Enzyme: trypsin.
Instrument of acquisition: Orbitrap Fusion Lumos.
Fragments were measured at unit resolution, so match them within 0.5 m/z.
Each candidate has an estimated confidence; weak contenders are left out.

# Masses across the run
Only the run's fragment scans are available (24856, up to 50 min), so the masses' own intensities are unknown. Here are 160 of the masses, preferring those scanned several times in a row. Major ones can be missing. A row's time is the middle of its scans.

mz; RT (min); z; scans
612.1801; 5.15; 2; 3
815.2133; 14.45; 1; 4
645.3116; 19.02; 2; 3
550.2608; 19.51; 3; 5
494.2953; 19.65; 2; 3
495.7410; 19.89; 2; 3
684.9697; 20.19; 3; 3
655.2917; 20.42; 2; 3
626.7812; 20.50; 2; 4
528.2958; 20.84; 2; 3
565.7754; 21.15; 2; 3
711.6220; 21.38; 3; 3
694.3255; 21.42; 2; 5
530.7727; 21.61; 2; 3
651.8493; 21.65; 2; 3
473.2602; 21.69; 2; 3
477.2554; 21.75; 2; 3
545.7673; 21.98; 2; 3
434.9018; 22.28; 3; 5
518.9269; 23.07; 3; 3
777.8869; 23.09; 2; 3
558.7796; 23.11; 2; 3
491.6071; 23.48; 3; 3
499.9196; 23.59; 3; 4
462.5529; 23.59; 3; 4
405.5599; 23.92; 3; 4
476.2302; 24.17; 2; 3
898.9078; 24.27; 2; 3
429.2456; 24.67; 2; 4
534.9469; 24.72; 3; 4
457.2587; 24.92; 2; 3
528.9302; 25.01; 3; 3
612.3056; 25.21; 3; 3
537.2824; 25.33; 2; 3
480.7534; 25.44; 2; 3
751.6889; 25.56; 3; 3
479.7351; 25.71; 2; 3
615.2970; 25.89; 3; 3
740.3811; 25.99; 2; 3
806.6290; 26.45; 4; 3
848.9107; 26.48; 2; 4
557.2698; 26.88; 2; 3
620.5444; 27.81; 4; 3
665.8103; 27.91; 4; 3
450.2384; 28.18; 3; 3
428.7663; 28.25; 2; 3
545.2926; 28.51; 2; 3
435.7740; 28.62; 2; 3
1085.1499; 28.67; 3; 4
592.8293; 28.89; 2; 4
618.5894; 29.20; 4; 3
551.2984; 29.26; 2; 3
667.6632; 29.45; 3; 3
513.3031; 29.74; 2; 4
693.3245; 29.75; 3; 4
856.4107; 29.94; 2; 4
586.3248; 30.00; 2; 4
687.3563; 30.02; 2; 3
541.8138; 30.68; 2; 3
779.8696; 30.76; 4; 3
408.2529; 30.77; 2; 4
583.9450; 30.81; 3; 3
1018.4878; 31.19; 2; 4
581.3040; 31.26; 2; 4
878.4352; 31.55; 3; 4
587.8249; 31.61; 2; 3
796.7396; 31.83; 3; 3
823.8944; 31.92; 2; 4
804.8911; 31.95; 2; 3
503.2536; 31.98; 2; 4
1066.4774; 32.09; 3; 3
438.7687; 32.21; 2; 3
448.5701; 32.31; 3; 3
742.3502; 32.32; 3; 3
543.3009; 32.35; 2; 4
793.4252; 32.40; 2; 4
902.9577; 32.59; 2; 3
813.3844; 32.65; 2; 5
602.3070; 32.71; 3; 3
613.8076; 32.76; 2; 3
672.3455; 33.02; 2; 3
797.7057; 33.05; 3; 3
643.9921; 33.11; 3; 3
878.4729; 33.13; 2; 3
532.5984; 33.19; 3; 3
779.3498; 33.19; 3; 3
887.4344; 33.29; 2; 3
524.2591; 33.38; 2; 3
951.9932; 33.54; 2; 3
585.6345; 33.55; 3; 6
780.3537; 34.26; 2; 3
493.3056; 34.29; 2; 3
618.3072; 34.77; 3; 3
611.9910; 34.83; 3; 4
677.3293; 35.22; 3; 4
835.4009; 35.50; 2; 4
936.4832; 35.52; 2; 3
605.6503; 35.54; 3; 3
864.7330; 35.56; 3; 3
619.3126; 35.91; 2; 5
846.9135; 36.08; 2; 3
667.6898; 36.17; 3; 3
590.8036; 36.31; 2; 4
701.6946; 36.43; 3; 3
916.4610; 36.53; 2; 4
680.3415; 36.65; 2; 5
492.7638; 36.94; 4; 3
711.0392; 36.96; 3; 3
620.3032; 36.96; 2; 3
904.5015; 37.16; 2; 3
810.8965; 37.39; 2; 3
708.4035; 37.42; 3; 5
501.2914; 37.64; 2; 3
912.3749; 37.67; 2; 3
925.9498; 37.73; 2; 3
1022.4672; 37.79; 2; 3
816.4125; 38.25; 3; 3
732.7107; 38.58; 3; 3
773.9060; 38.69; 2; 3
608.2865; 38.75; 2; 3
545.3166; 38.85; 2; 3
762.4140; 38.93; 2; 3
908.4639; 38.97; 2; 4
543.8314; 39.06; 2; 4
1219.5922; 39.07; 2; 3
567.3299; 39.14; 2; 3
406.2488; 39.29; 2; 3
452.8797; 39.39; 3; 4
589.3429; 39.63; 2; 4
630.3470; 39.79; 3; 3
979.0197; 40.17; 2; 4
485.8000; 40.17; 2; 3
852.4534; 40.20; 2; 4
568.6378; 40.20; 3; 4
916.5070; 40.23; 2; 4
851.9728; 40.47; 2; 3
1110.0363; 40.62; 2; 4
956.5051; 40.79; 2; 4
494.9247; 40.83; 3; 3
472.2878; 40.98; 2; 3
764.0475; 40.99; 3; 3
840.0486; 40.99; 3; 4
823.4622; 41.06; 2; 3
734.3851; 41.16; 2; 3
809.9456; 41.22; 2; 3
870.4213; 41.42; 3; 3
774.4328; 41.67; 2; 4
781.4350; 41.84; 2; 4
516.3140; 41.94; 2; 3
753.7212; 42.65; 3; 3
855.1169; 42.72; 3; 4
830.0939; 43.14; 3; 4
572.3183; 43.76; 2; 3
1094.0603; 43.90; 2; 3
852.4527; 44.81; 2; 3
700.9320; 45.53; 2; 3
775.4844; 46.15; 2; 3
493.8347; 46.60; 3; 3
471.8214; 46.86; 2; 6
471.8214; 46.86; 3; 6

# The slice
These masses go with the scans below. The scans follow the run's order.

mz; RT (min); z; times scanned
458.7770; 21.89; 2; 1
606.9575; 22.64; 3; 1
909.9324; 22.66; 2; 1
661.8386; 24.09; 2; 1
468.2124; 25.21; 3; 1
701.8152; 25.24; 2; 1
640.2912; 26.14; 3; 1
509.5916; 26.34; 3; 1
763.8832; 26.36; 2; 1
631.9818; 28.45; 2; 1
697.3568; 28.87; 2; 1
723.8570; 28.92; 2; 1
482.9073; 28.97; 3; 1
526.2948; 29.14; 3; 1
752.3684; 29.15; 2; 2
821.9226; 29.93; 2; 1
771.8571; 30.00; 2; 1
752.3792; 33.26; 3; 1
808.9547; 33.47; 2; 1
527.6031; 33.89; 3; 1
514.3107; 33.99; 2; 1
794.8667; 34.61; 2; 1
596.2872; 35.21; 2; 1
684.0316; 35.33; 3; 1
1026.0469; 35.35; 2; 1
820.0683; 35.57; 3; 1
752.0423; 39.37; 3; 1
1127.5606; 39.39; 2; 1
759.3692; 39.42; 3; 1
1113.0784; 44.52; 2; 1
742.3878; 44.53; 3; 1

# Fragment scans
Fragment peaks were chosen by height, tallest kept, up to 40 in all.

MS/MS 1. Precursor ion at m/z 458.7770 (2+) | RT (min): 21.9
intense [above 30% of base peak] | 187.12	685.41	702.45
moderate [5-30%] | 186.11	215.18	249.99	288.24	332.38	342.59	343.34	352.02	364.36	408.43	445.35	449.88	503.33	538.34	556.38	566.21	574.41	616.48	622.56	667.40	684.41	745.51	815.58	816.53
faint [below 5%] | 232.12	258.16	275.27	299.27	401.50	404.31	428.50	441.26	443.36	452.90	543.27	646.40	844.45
Possible identities:
  TLQELGKK | 95%
Peak labels: 187.12 a2, 215.18 b2, 258.16 y2-NH3, 275.27 y2, 332.38 y3, 343.34 b3, 408.43 y7(2+), 445.35 y4, 449.88 prec-H2O(2+), 556.38 y5-H2O, 574.41 y5, 684.41 y6-H2O, 685.41 y6-NH3, 702.45 y6, 815.58 y7

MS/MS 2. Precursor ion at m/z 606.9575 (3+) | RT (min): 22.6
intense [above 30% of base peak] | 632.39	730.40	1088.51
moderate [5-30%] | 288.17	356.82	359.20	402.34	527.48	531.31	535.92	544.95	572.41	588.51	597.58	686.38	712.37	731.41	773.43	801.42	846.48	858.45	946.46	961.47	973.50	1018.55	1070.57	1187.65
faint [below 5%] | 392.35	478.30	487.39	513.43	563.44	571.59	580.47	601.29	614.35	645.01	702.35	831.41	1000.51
Possible identities:
  AATRGDGTAGDDVTEQVR | 99%
Peak labels: 392.35 b9-H2O(2+), 402.34 y3, 478.30 b11-H2O(2+), 487.39 b11(2+), 531.31 y4, 535.92 b12-H2O(2+), 544.95 b12(2+), 572.41 b6, 614.35 y5-H2O, 632.39 y5, 645.01 b14(2+), 712.37 b8-H2O, 730.40 b8, 731.41 y6, 801.42 b9, 846.48 y7, 858.45 b10, 961.47 y8, 973.50 b11, 1000.51 y9-H2O, 1018.55 y9, 1070.57 b12-H2O, 1088.51 b12, 1187.65 b13

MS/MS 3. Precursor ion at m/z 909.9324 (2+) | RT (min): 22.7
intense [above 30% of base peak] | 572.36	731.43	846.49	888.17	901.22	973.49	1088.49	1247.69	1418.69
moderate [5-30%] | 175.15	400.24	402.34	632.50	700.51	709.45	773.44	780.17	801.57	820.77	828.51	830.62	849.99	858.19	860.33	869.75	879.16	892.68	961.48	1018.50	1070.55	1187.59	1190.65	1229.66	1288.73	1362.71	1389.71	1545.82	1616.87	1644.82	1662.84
The same neutral mass as scan 2, at another charge and at about the same time. Recurring here: scan 2's b12, b13, y3, y5, y6, y7, y8 and y9.
Possible identities:
  AATRGDGTAGDDVTEQVR | 99%
Peak labels: 175.15 y1, 400.24 b4, 402.34 y3, 572.36 b6, 632.50 y5, 700.51 b15-H2O(2+), 709.45 b15(2+), 731.43 y6, 801.57 b9, 828.51 y7-H2O, 846.49 y7, 901.22 prec-H2O(2+), 961.48 y8, 973.49 b11, 1018.50 y9, 1070.55 b12-H2O, 1088.49 b12, 1187.59 b13, 1190.65 y11, 1229.66 y12-H2O, 1247.69 y12, 1288.73 b14, 1362.71 y13, 1389.71 a15, 1545.82 b16, 1616.87 a17, 1644.82 b17

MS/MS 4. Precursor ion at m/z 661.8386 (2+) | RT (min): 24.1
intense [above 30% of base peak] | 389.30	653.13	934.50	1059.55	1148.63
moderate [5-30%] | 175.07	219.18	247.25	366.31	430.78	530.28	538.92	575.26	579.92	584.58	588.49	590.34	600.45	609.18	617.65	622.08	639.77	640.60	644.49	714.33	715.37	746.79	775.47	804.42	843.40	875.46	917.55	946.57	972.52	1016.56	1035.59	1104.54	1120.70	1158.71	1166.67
Possible identities:
  FVSEERADTLR | 99%
Peak labels: 175.07 y1, 219.18 a2, 247.25 b2, 366.31 y6(2+), 389.30 y3, 430.78 y7(2+), 538.92 y9(2+), 575.26 y5 or b5-NH3, 588.49 y10(2+), 653.13 prec-H2O(2+), 714.33 y6-NH3, 843.40 y7-NH3, 917.55 b8-NH3, 934.50 b8, 972.52 y8-NH3, 1035.59 b9, 1059.55 y9-NH3, 1148.63 b10, 1158.71 y10-NH3

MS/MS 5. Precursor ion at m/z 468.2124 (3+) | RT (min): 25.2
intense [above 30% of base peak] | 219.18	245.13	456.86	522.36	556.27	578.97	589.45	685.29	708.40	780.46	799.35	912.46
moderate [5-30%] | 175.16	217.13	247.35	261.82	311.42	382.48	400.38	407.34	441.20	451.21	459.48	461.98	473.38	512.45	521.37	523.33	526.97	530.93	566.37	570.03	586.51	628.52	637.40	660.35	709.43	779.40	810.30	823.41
Possible identities:
  FVDELNEDHER | 99%
Peak labels: 175.16 y1, 219.18 a2, 400.38 y6(2+), 441.20 y3, 456.86 y7(2+), 521.37 y8(2+), 556.27 y4, 578.97 y9(2+), 628.52 y10(2+), 685.29 y5, 799.35 y6, 912.46 y7

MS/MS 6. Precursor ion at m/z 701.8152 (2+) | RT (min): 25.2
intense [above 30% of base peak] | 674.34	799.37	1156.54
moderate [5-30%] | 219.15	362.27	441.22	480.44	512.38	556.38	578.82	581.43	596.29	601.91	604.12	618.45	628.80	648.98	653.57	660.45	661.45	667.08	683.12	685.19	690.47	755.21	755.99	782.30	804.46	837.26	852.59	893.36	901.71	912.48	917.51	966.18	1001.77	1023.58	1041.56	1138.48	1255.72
Same neutral mass as scan 5, in a different charge state and at about the same time. Shared peaks include scan 5's y3, y4, y6, y7 and y9(2+).
Possible identities:
  FVDELNEDHER | 99%
Peak labels: 219.15 a2, 362.27 b3, 441.22 y3, 512.38 y8-H2O(2+), 556.38 y4, 578.82 y9(2+), 782.30 y6-NH3, 799.37 y6, 912.48 y7, 1023.58 y8-H2O, 1041.56 y8, 1138.48 y9-H2O, 1156.54 y9, 1255.72 y10

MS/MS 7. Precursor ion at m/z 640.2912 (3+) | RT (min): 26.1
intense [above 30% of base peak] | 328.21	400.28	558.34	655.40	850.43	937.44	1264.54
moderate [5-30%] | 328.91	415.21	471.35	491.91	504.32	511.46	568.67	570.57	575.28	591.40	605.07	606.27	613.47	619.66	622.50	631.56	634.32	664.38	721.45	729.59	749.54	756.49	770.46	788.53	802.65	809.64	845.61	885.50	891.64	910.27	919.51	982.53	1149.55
Possible identities:
  KFEVC[Carbamidomethyl]GESPDDPSAPGAR | 99%
Peak labels: 328.21 y7(2+), 400.28 y4, 471.35 y5, 491.91 y10(2+), 504.32 b4, 558.34 y6, 575.28 b10(2+), 634.32 prec-H2O(3+), 655.40 y7, 664.38 b5, 721.45 b6, 770.46 y8, 850.43 b7, 885.50 y9, 919.51 b8-H2O, 937.44 b8, 982.53 y10, 1149.55 b10, 1264.54 b11

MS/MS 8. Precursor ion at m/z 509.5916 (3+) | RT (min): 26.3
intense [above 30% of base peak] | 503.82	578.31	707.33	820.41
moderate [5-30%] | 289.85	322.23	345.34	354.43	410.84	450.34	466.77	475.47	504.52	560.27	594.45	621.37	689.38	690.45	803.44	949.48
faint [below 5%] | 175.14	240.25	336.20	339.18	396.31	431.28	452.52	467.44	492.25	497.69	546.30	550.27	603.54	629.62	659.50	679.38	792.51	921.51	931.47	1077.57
Possible identities:
  ERYEEIEKQFR | 99%
Peak labels: 175.14 y1, 322.23 y2, 345.34 b5-H2O(2+) or y5-H2O(2+), 354.43 y5(2+) or b5(2+), 410.84 b6(2+) or y6(2+), 431.28 b3-H2O, 450.34 y3, 475.47 y7(2+) or b7(2+), 503.82 prec-H2O(3+), 550.27 a4, 578.31 b4 or y4, 594.45 b9-H2O(2+), 603.54 b9(2+), 621.37 y9(2+), 689.38 y5-H2O or b5-H2O, 707.33 b5 or y5, 820.41 b6 or y6, 949.48 b7 or y7, 1077.57 b8

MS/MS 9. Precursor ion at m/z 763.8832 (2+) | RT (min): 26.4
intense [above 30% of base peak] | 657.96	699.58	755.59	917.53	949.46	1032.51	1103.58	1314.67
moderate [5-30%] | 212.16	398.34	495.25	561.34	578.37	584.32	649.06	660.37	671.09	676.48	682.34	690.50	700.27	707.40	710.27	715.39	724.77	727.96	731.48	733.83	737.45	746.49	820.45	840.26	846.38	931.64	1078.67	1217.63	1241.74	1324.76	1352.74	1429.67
Possible identities:
  ERYEEIEKQFR | 99%
Peak labels: 561.34 b4-NH3 or y4-NH3, 578.37 y4 or b4, 699.58 y10(2+), 707.40 y5 or b5, 820.45 b6 or y6, 931.64 y7-H2O or b7-H2O, 949.46 y7 or b7, 1078.67 y8, 1241.74 y9, 1324.76 a10, 1352.74 b10

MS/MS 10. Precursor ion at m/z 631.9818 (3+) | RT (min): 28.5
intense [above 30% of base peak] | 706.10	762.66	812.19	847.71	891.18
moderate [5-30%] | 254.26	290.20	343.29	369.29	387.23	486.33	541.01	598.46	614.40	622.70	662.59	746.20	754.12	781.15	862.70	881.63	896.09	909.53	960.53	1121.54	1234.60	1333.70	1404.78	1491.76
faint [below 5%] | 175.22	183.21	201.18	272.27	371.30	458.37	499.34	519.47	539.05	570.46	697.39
Possible identities:
  LSAVLSQDGERYAVDDR | 99%
Peak labels: 175.22 y1, 183.21 b2-H2O, 201.18 b2, 254.26 b3-H2O, 290.20 y2, 343.29 a4, 371.30 b4, 387.23 y3-H2O, 486.33 y4-H2O, 541.01 y9(2+), 598.46 y10(2+), 662.59 y11(2+), 706.10 y12(2+), 762.66 y13(2+), 812.19 y14(2+), 847.71 y15(2+), 891.18 y16(2+)

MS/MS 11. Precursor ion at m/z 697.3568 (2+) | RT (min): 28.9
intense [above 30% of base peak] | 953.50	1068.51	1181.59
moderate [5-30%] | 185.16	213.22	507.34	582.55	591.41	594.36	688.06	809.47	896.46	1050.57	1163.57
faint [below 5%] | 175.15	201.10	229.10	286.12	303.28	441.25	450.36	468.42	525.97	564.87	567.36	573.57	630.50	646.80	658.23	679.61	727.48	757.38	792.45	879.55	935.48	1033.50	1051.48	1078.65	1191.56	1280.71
Possible identities:
  LVIDGSNTSGFQR | 99%
Peak labels: 175.15 y1, 185.16 a2, 213.22 b2, 286.12 y2-NH3, 303.28 y2, 441.25 b4, 450.36 y3, 468.42 y9-H2O(2+), 507.34 y4, 567.36 b6-H2O, 591.41 y11(2+), 594.36 y5, 792.45 y7-NH3, 809.47 y7, 879.55 y8-NH3, 896.46 y8, 935.48 y9-H2O, 953.50 y9, 1050.57 y10-H2O, 1068.51 y10, 1163.57 y11-H2O, 1181.59 y11, 1191.56 a12, 1280.71 y12

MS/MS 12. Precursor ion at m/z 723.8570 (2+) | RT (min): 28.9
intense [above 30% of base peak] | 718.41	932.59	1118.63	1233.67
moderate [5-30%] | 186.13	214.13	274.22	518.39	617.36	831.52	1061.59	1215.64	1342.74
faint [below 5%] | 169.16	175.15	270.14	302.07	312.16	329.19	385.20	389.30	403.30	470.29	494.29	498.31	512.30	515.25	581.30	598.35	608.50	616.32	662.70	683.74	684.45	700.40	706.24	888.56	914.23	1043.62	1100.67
Possible identities:
  NVDGETITVEDVR | 99%
Peak labels: 175.15 y1, 186.13 a2, 214.13 b2, 274.22 y2, 312.16 b3-NH3, 329.19 b3, 389.30 y3, 498.31 b5-NH3, 515.25 b5, 518.39 y4, 598.35 b6-H2O, 616.32 b6, 617.36 y5, 700.40 y6-H2O, 718.41 y6, 831.52 y7, 932.59 y8, 1043.62 y9-H2O, 1061.59 y9, 1100.67 y10-H2O, 1118.63 y10, 1215.64 y11-H2O, 1233.67 y11

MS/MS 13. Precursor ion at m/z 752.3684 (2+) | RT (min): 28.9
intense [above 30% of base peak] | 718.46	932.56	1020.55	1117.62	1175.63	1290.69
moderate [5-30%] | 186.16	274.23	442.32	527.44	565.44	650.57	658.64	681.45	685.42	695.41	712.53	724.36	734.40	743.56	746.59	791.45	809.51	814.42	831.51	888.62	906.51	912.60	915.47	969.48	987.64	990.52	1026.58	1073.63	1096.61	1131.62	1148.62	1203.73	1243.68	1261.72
Compared with scan 12, the neutral mass is about 57.02 Da heavier. The peaks in common include that scan's y2, y6, y7 and y8. Moved by the same mass: scan 12's y10 to 1175.63, y11 to 1290.69.
Possible identities:
  NVDGE[Carbamidomethyl]TITVEDVR | 70%
Peak labels: 186.16 a2, 274.23 y2, 695.41 y12(2+), 718.46 y6, 743.56 prec-H2O(2+), 814.42 y7-NH3, 831.51 y7, 915.47 y8-NH3, 932.56 y8, 969.48 b9-NH3, 1175.63 y10, 1290.69 y11

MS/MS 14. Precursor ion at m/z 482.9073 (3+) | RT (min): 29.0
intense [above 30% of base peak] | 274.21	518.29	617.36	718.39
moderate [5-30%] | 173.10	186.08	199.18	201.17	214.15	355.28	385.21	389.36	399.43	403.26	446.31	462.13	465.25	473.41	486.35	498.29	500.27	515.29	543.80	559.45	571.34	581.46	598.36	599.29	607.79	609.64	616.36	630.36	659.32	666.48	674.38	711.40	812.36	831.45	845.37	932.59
The same neutral mass as scan 12, in a different charge state and at about the same time. The peaks in common include scan 12's b6, y2, y3, y4, y5, y6, y7 and y8.
Possible identities:
  NVDGETITVEDVR | 99%
Peak labels: 186.08 a2, 214.15 b2, 274.21 y2, 389.36 y3, 465.25 b9(2+), 498.29 b5-NH3, 500.27 y4-H2O, 515.29 b5, 518.29 y4, 616.36 b6, 617.36 y5, 711.40 b7-H2O, 718.39 y6, 812.36 b8-H2O, 831.45 y7, 932.59 y8

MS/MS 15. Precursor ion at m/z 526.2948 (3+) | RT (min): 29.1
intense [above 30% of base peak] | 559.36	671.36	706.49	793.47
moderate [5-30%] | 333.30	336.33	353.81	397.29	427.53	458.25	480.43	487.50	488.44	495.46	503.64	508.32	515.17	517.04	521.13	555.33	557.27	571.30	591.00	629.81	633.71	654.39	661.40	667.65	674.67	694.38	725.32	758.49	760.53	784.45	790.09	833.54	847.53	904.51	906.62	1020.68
Possible identities:
  QTEIKALQQYVQK | 35%
Peak labels: 333.30 y5(2+), 336.33 b6(2+), 397.29 y6(2+), 521.13 b9(2+), 671.36 b6, 674.67 y11(2+), 725.32 y12(2+), 784.45 b7, 793.47 y6, 906.62 y7

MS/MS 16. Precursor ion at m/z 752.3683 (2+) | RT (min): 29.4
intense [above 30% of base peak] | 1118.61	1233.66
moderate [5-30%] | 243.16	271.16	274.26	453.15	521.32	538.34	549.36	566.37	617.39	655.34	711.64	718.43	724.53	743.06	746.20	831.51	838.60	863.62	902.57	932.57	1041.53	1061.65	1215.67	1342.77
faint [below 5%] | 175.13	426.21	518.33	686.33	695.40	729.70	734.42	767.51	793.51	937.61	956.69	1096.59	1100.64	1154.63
Against scan 14, this peptide measures about 57.02 Da heavier. Recurring here: scan 14's y2, y4, y5, y6, y7 and y8. Moved by the same mass: scan 14's b2 to 271.16.
Possible identities:
  [Carbamidomethyl]-NVDGETITVEDVR | 55%
Peak labels: 175.13 y1, 243.16 a2, 271.16 b2, 274.26 y2, 426.21 b4-NH3, 518.33 y4, 617.39 y5, 655.34 b6-H2O, 718.43 y6, 831.51 y7, 932.57 y8, 1061.65 y9, 1100.64 y10-H2O, 1118.61 y10, 1215.67 y11-H2O, 1233.66 y11

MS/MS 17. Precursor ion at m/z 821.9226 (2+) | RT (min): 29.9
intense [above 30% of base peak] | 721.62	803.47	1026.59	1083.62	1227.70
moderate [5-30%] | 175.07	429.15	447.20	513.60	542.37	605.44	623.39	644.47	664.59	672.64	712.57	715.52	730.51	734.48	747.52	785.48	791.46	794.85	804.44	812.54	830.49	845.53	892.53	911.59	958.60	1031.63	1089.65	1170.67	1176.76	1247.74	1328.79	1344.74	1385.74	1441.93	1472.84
Possible identities:
  VASGTGSGPVDAGLEAVR | 99%
Peak labels: 175.07 y1, 542.37 b7-H2O or y11(2+), 605.44 y13-H2O(2+), 644.47 y6, 715.52 y7, 785.48 a10, 830.49 y8, 911.59 y9-H2O, 1026.59 y10, 1083.62 y11, 1170.67 y12, 1227.70 y13, 1328.79 y14, 1385.74 y15, 1472.84 y16

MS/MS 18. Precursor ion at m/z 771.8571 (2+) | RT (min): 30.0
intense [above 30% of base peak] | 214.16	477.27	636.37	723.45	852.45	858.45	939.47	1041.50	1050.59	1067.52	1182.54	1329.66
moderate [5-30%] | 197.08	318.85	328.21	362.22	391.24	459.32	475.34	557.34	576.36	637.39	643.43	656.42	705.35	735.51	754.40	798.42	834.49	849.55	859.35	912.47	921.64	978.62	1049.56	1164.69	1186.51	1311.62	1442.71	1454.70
Possible identities:
  VNFDQSEFVDSQK | 99%
Peak labels: 197.08 b2-NH3, 214.16 b2, 362.22 y3, 459.32 b4-NH3 or y4-H2O, 477.27 y4, 576.36 y5, 656.42 y11-H2O(2+), 705.35 y6-H2O, 723.45 y6, 834.49 y7-H2O, 852.45 y7, 939.47 y8, 1049.56 y9-H2O or b9-NH3, 1067.52 y9, 1182.54 y10, 1311.62 y11-H2O, 1329.66 y11

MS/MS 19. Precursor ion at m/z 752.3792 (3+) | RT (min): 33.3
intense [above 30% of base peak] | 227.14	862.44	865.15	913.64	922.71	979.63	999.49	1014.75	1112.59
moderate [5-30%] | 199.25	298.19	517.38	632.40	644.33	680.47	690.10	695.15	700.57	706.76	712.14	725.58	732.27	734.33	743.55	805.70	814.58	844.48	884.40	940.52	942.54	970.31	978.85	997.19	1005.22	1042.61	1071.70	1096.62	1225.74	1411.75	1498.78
Possible identities:
  ILAIDTESGELLHTEDVNER isolated at M+1 | 99%
Peak labels: 199.25 a2, 227.14 b2, 298.19 b3, 517.38 y4, 632.40 y5, 706.76 y12(2+), 814.58 y14(2+), 844.48 y7-H2O, 862.44 y7, 865.15 y15(2+), 913.64 y16-H2O(2+), 922.71 y16(2+), 978.85 y17(2+), 999.49 y8, 1014.75 y18(2+), 1112.59 y9, 1225.74 y10, 1411.75 y12, 1498.78 y13

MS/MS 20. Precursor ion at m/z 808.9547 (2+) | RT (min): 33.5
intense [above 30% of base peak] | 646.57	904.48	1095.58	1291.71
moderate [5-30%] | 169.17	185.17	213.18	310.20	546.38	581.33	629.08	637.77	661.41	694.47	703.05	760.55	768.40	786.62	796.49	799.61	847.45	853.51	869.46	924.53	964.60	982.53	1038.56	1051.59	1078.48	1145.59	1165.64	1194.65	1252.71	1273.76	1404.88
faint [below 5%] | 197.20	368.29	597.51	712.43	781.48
Possible identities:
  IVLPVGNAGNTSALYK | 99%
Peak labels: 185.17 a2, 213.18 b2, 310.20 y2, 581.33 y5, 646.57 y13(2+), 703.05 y14(2+), 796.49 y7, 853.51 y8, 924.53 y9, 1038.56 y10, 1078.48 y11-NH3, 1095.58 y11, 1194.65 y12 or b13, 1273.76 y13-H2O, 1291.71 y13, 1404.88 y14

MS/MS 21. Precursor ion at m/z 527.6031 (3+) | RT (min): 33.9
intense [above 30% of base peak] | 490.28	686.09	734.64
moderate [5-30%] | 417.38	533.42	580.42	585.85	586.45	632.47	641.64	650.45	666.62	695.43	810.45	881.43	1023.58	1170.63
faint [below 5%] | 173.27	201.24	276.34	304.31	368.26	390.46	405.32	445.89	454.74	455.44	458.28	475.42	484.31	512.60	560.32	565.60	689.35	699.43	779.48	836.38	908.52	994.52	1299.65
Possible identities:
  LPAEFDEFVKETR | 99%
Peak labels: 276.34 y2, 390.46 y6(2+), 405.32 y3, 445.89 y7-H2O(2+), 454.74 y7(2+), 475.42 b8(2+), 490.28 y12(3+), 512.60 y8(2+), 533.42 y4, 585.85 y9(2+), 632.47 y5, 650.45 y10(2+), 686.09 y11(2+), 734.64 y12(2+), 779.48 y6, 908.52 y7, 1023.58 y8, 1170.63 y9, 1299.65 y10

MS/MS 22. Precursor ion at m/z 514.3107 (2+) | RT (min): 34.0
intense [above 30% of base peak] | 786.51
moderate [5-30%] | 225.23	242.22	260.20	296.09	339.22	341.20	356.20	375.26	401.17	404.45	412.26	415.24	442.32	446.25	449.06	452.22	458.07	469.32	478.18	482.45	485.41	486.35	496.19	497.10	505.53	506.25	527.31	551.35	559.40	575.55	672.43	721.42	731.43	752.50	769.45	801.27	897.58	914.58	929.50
Possible identities:
  LQNLIADLK | 99%
Peak labels: 225.23 b2-NH3, 242.22 b2, 260.20 y2, 339.22 b3-NH3, 356.20 b3, 375.26 y3, 446.25 y4, 452.22 b4-NH3, 458.07 y8(2+), 469.32 b4, 505.53 prec-H2O(2+), 559.40 y5, 672.43 y6, 769.45 y7-NH3, 786.51 y7, 897.58 y8-NH3, 914.58 y8

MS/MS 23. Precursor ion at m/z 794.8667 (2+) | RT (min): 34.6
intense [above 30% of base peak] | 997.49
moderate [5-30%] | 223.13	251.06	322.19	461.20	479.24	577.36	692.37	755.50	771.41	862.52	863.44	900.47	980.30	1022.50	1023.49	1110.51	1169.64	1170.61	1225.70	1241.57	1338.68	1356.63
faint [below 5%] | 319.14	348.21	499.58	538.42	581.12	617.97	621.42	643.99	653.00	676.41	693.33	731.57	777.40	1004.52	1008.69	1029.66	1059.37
Possible identities:
  SYIDLPEYNGDFR | 99%
Peak labels: 223.13 a2, 251.06 b2, 322.19 y2, 461.20 b4-H2O, 479.24 b4, 771.41 y6, 900.47 y7, 997.49 y8, 1110.51 y9, 1225.70 y10, 1338.68 y11

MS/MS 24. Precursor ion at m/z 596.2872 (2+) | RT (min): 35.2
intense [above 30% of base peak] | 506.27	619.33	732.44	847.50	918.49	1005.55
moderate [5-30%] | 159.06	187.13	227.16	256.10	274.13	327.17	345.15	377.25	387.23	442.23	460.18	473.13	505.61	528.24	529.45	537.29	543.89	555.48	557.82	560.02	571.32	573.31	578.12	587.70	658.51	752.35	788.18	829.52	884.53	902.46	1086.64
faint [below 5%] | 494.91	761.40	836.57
Possible identities:
  DASADLLEAMR | 99%
Peak labels: 159.06 a2, 187.13 b2, 256.10 b3-H2O, 274.13 b3, 327.17 b4-H2O, 345.15 b4, 377.25 y3, 442.23 b5-H2O, 460.18 b5, 506.27 y4, 573.31 b6, 619.33 y5, 732.44 y6, 829.52 y7-H2O, 847.50 y7, 918.49 y8, 1005.55 y9

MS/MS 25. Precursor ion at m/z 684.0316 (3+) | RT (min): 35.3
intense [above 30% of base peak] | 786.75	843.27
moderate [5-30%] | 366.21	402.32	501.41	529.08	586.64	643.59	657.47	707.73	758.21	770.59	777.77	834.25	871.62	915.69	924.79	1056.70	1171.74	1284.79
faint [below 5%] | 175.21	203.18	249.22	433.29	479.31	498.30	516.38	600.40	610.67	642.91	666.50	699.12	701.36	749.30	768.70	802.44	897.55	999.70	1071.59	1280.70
Possible identities:
  DDYLGTELSGKTLGVVGLGR | 90%
Peak labels: 175.21 y1, 203.18 a2, 366.21 a3, 402.32 y4, 479.31 a4, 501.41 y5, 529.08 y11(2+), 600.40 y6, 657.47 y7, 770.59 y8, 871.62 y9, 999.70 y10, 1056.70 y11, 1280.70 b12

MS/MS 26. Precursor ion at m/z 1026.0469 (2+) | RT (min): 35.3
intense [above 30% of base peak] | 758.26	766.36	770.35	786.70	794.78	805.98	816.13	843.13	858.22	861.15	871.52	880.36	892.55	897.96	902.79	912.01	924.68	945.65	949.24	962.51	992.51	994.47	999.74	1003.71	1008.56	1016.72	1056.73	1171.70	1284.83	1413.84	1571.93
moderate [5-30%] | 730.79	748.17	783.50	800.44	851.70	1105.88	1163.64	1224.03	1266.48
Possible identities:
  DDYLGTELSGKTLGVVGLGR isolated at M+1 | 70%
Peak labels: 871.52 y9, 994.47 b9, 999.74 y10, 1016.72 prec-H2O(2+), 1056.73 y11

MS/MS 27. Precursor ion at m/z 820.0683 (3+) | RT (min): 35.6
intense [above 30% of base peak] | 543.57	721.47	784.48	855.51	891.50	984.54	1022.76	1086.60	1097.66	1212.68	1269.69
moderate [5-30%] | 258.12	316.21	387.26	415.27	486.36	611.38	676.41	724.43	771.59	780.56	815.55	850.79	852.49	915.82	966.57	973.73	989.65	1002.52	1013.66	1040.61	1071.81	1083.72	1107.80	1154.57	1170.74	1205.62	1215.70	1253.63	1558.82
Possible identities: unassigned

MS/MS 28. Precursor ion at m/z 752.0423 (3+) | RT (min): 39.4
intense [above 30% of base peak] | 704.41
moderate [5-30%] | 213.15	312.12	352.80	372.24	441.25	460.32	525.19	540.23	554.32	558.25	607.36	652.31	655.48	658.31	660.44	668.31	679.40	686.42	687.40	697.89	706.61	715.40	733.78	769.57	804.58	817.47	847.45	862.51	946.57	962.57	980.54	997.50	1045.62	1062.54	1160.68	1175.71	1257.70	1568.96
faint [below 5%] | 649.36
Possible identities:
  NVASWQPDVPDVELPFTPSR | 99%
Peak labels: 352.80 y6(2+), 372.24 b4, 460.32 y4, 540.23 b5-H2O, 558.25 b5, 607.36 y5, 658.31 a6, 668.31 b6-H2O, 686.42 b6, 704.41 y6, 817.47 y7, 946.57 y8, 980.54 b9-NH3, 997.50 b9, 1045.62 y9, 1160.68 y10, 1257.70 y11, 1568.96 y14

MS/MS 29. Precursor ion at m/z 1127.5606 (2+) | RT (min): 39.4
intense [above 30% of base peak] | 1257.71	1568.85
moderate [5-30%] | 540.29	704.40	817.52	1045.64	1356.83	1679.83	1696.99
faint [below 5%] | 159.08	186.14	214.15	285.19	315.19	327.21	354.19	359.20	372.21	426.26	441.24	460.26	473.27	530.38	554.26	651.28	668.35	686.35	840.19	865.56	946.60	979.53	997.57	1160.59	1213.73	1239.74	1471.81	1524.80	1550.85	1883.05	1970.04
Same neutral mass as scan 28, at another charge and at about the same time. The peaks in common include scan 28's b9, y4, y6, y7, y8, y9, y11 and y14.
Possible identities:
  NVASWQPDVPDVELPFTPSR | 99%
Peak labels: 159.08 immonium W, 186.14 a2, 214.15 b2, 285.19 b3, 354.19 b4-H2O, 359.20 y3, 372.21 b4, 460.26 y4, 530.38 a5, 540.29 b5-H2O, 668.35 b6-H2O, 686.35 b6, 704.40 y6, 817.52 y7, 840.19 y15-H2O(2+), 946.60 y8, 979.53 b9-H2O, 997.57 b9, 1045.64 y9, 1239.74 y11-H2O, 1257.71 y11, 1356.83 y12, 1471.81 y13, 1568.85 y14, 1679.83 y15-NH3, 1696.99 y15, 1883.05 y16, 1970.04 y17

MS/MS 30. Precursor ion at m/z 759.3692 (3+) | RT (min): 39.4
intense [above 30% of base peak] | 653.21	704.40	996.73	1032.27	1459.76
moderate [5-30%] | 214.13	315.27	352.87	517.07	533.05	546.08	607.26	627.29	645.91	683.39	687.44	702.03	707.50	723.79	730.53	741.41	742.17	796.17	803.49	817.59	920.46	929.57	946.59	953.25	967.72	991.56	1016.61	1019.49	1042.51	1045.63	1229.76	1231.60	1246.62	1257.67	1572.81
Against scan 29, the neutral mass is about 21.98 Da heavier. The peaks in common include scan 29's b2, y6, y7, y8, y9 and y11. Shifted by that mass: that scan's b9 to 1019.49.
Possible identities:
  NVASWQPDVPDVELPFTPSR and a sodium ion in place of a proton (+21.982 Da), position not fixed by the fragments | 90%
Peak labels: 214.13 b2, 352.87 y6(2+), 607.26 y5 or b11-H2O(2+), 687.44 y6-NH3, 704.40 y6, 730.53 b13(2+), 796.17 y14(2+), 817.59 y7, 920.46 b8, 929.57 y8-NH3, 946.59 y8, 953.25 y16(2+), 991.56 a9, 996.73 y17(2+), 1019.49 b9, 1032.27 y18(2+), 1042.51 b19-H2O(2+), 1045.63 y9, 1231.60 b11, 1257.67 y11, 1459.76 b13, 1572.81 b14

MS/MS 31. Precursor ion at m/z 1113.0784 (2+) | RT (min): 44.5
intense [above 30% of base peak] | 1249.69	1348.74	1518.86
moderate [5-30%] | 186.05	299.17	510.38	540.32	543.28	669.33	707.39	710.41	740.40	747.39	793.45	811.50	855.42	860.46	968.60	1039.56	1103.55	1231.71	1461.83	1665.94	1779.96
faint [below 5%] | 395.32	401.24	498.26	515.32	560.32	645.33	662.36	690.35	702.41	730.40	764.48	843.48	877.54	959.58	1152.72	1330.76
Possible identities:
  ANLFNFGIVPLAIDAETYEK | 99%
Peak labels: 186.05 b2, 299.17 b3, 540.32 y4, 543.28 b5-NH3, 560.32 b5, 669.33 y5, 690.35 b6-NH3, 707.39 b6, 740.40 y6, 747.39 b7-NH3, 764.48 b7, 855.42 y7, 860.46 b8-NH3, 877.54 b8, 959.58 b9-NH3, 968.60 y8, 1039.56 y9, 1152.72 y10, 1231.71 y11-H2O, 1249.69 y11, 1330.76 y12-H2O, 1348.74 y12, 1461.83 y13, 1518.86 y14, 1665.94 y15, 1779.96 y16

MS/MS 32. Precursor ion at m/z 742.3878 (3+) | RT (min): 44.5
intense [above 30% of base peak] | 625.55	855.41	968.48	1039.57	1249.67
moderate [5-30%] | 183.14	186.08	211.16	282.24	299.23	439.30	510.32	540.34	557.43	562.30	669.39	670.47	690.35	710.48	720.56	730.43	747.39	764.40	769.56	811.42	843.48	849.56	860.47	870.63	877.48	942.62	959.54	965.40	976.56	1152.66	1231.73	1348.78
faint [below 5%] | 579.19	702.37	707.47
Same neutral mass as scan 31, in a different charge state and at about the same time. Recurring here: that scan's y4, y5, y7, y8, y9, y10, y11 and y12.
Possible identities:
  ANLFNFGIVPLAIDAETYEK | 99%
Peak labels: 186.08 b2, 282.24 b3-NH3, 299.23 b3, 439.30 y3, 540.34 y4, 625.55 y11(2+), 669.39 y5, 690.35 b6-NH3, 707.47 b6, 747.39 b7-NH3, 764.40 b7, 843.48 b16(2+), 849.56 a8, 855.41 y7, 860.47 b8-NH3, 877.48 b8, 959.54 b9-NH3, 968.48 y8, 976.56 b9, 1039.57 y9, 1152.66 y10, 1231.73 y11-H2O, 1249.67 y11, 1348.78 y12

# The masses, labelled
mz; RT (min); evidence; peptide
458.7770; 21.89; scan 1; TLQELGKK
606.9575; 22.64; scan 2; AATRGDGTAGDDVTEQVR
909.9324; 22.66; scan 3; AATRGDGTAGDDVTEQVR
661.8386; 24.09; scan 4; FVSEERADTLR
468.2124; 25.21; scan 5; FVDELNEDHER
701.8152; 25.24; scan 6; FVDELNEDHER
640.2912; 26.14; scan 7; KFEVC[Carbamidomethyl]GESPDDPSAPGAR
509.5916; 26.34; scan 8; ERYEEIEKQFR
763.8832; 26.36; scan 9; ERYEEIEKQFR
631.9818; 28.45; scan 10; LSAVLSQDGERYAVDDR
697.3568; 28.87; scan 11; LVIDGSNTSGFQR
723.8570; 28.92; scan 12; NVDGETITVEDVR
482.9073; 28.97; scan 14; NVDGETITVEDVR
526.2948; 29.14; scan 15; QTEIKALQQYVQK (only a guess)
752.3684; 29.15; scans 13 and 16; NVDGE[Carbamidomethyl]TITVEDVR (uncertain)
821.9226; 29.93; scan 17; VASGTGSGPVDAGLEAVR
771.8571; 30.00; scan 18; VNFDQSEFVDSQK
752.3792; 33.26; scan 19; ILAIDTESGELLHTEDVNER isolated at M+1
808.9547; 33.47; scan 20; IVLPVGNAGNTSALYK
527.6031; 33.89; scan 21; LPAEFDEFVKETR
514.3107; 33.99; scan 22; LQNLIADLK
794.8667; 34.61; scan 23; SYIDLPEYNGDFR
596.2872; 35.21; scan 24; DASADLLEAMR
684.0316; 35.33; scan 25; DDYLGTELSGKTLGVVGLGR
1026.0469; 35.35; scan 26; DDYLGTELSGKTLGVVGLGR isolated at M+1 (uncertain)
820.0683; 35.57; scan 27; unlabelled
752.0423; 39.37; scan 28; NVASWQPDVPDVELPFTPSR
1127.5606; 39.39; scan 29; NVASWQPDVPDVELPFTPSR
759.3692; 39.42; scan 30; NVASWQPDVPDVELPFTPSR plus a sodium ion in place of a proton (+21.982 Da), site not determined
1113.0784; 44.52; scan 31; ANLFNFGIVPLAIDAETYEK
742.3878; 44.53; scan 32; ANLFNFGIVPLAIDAETYEK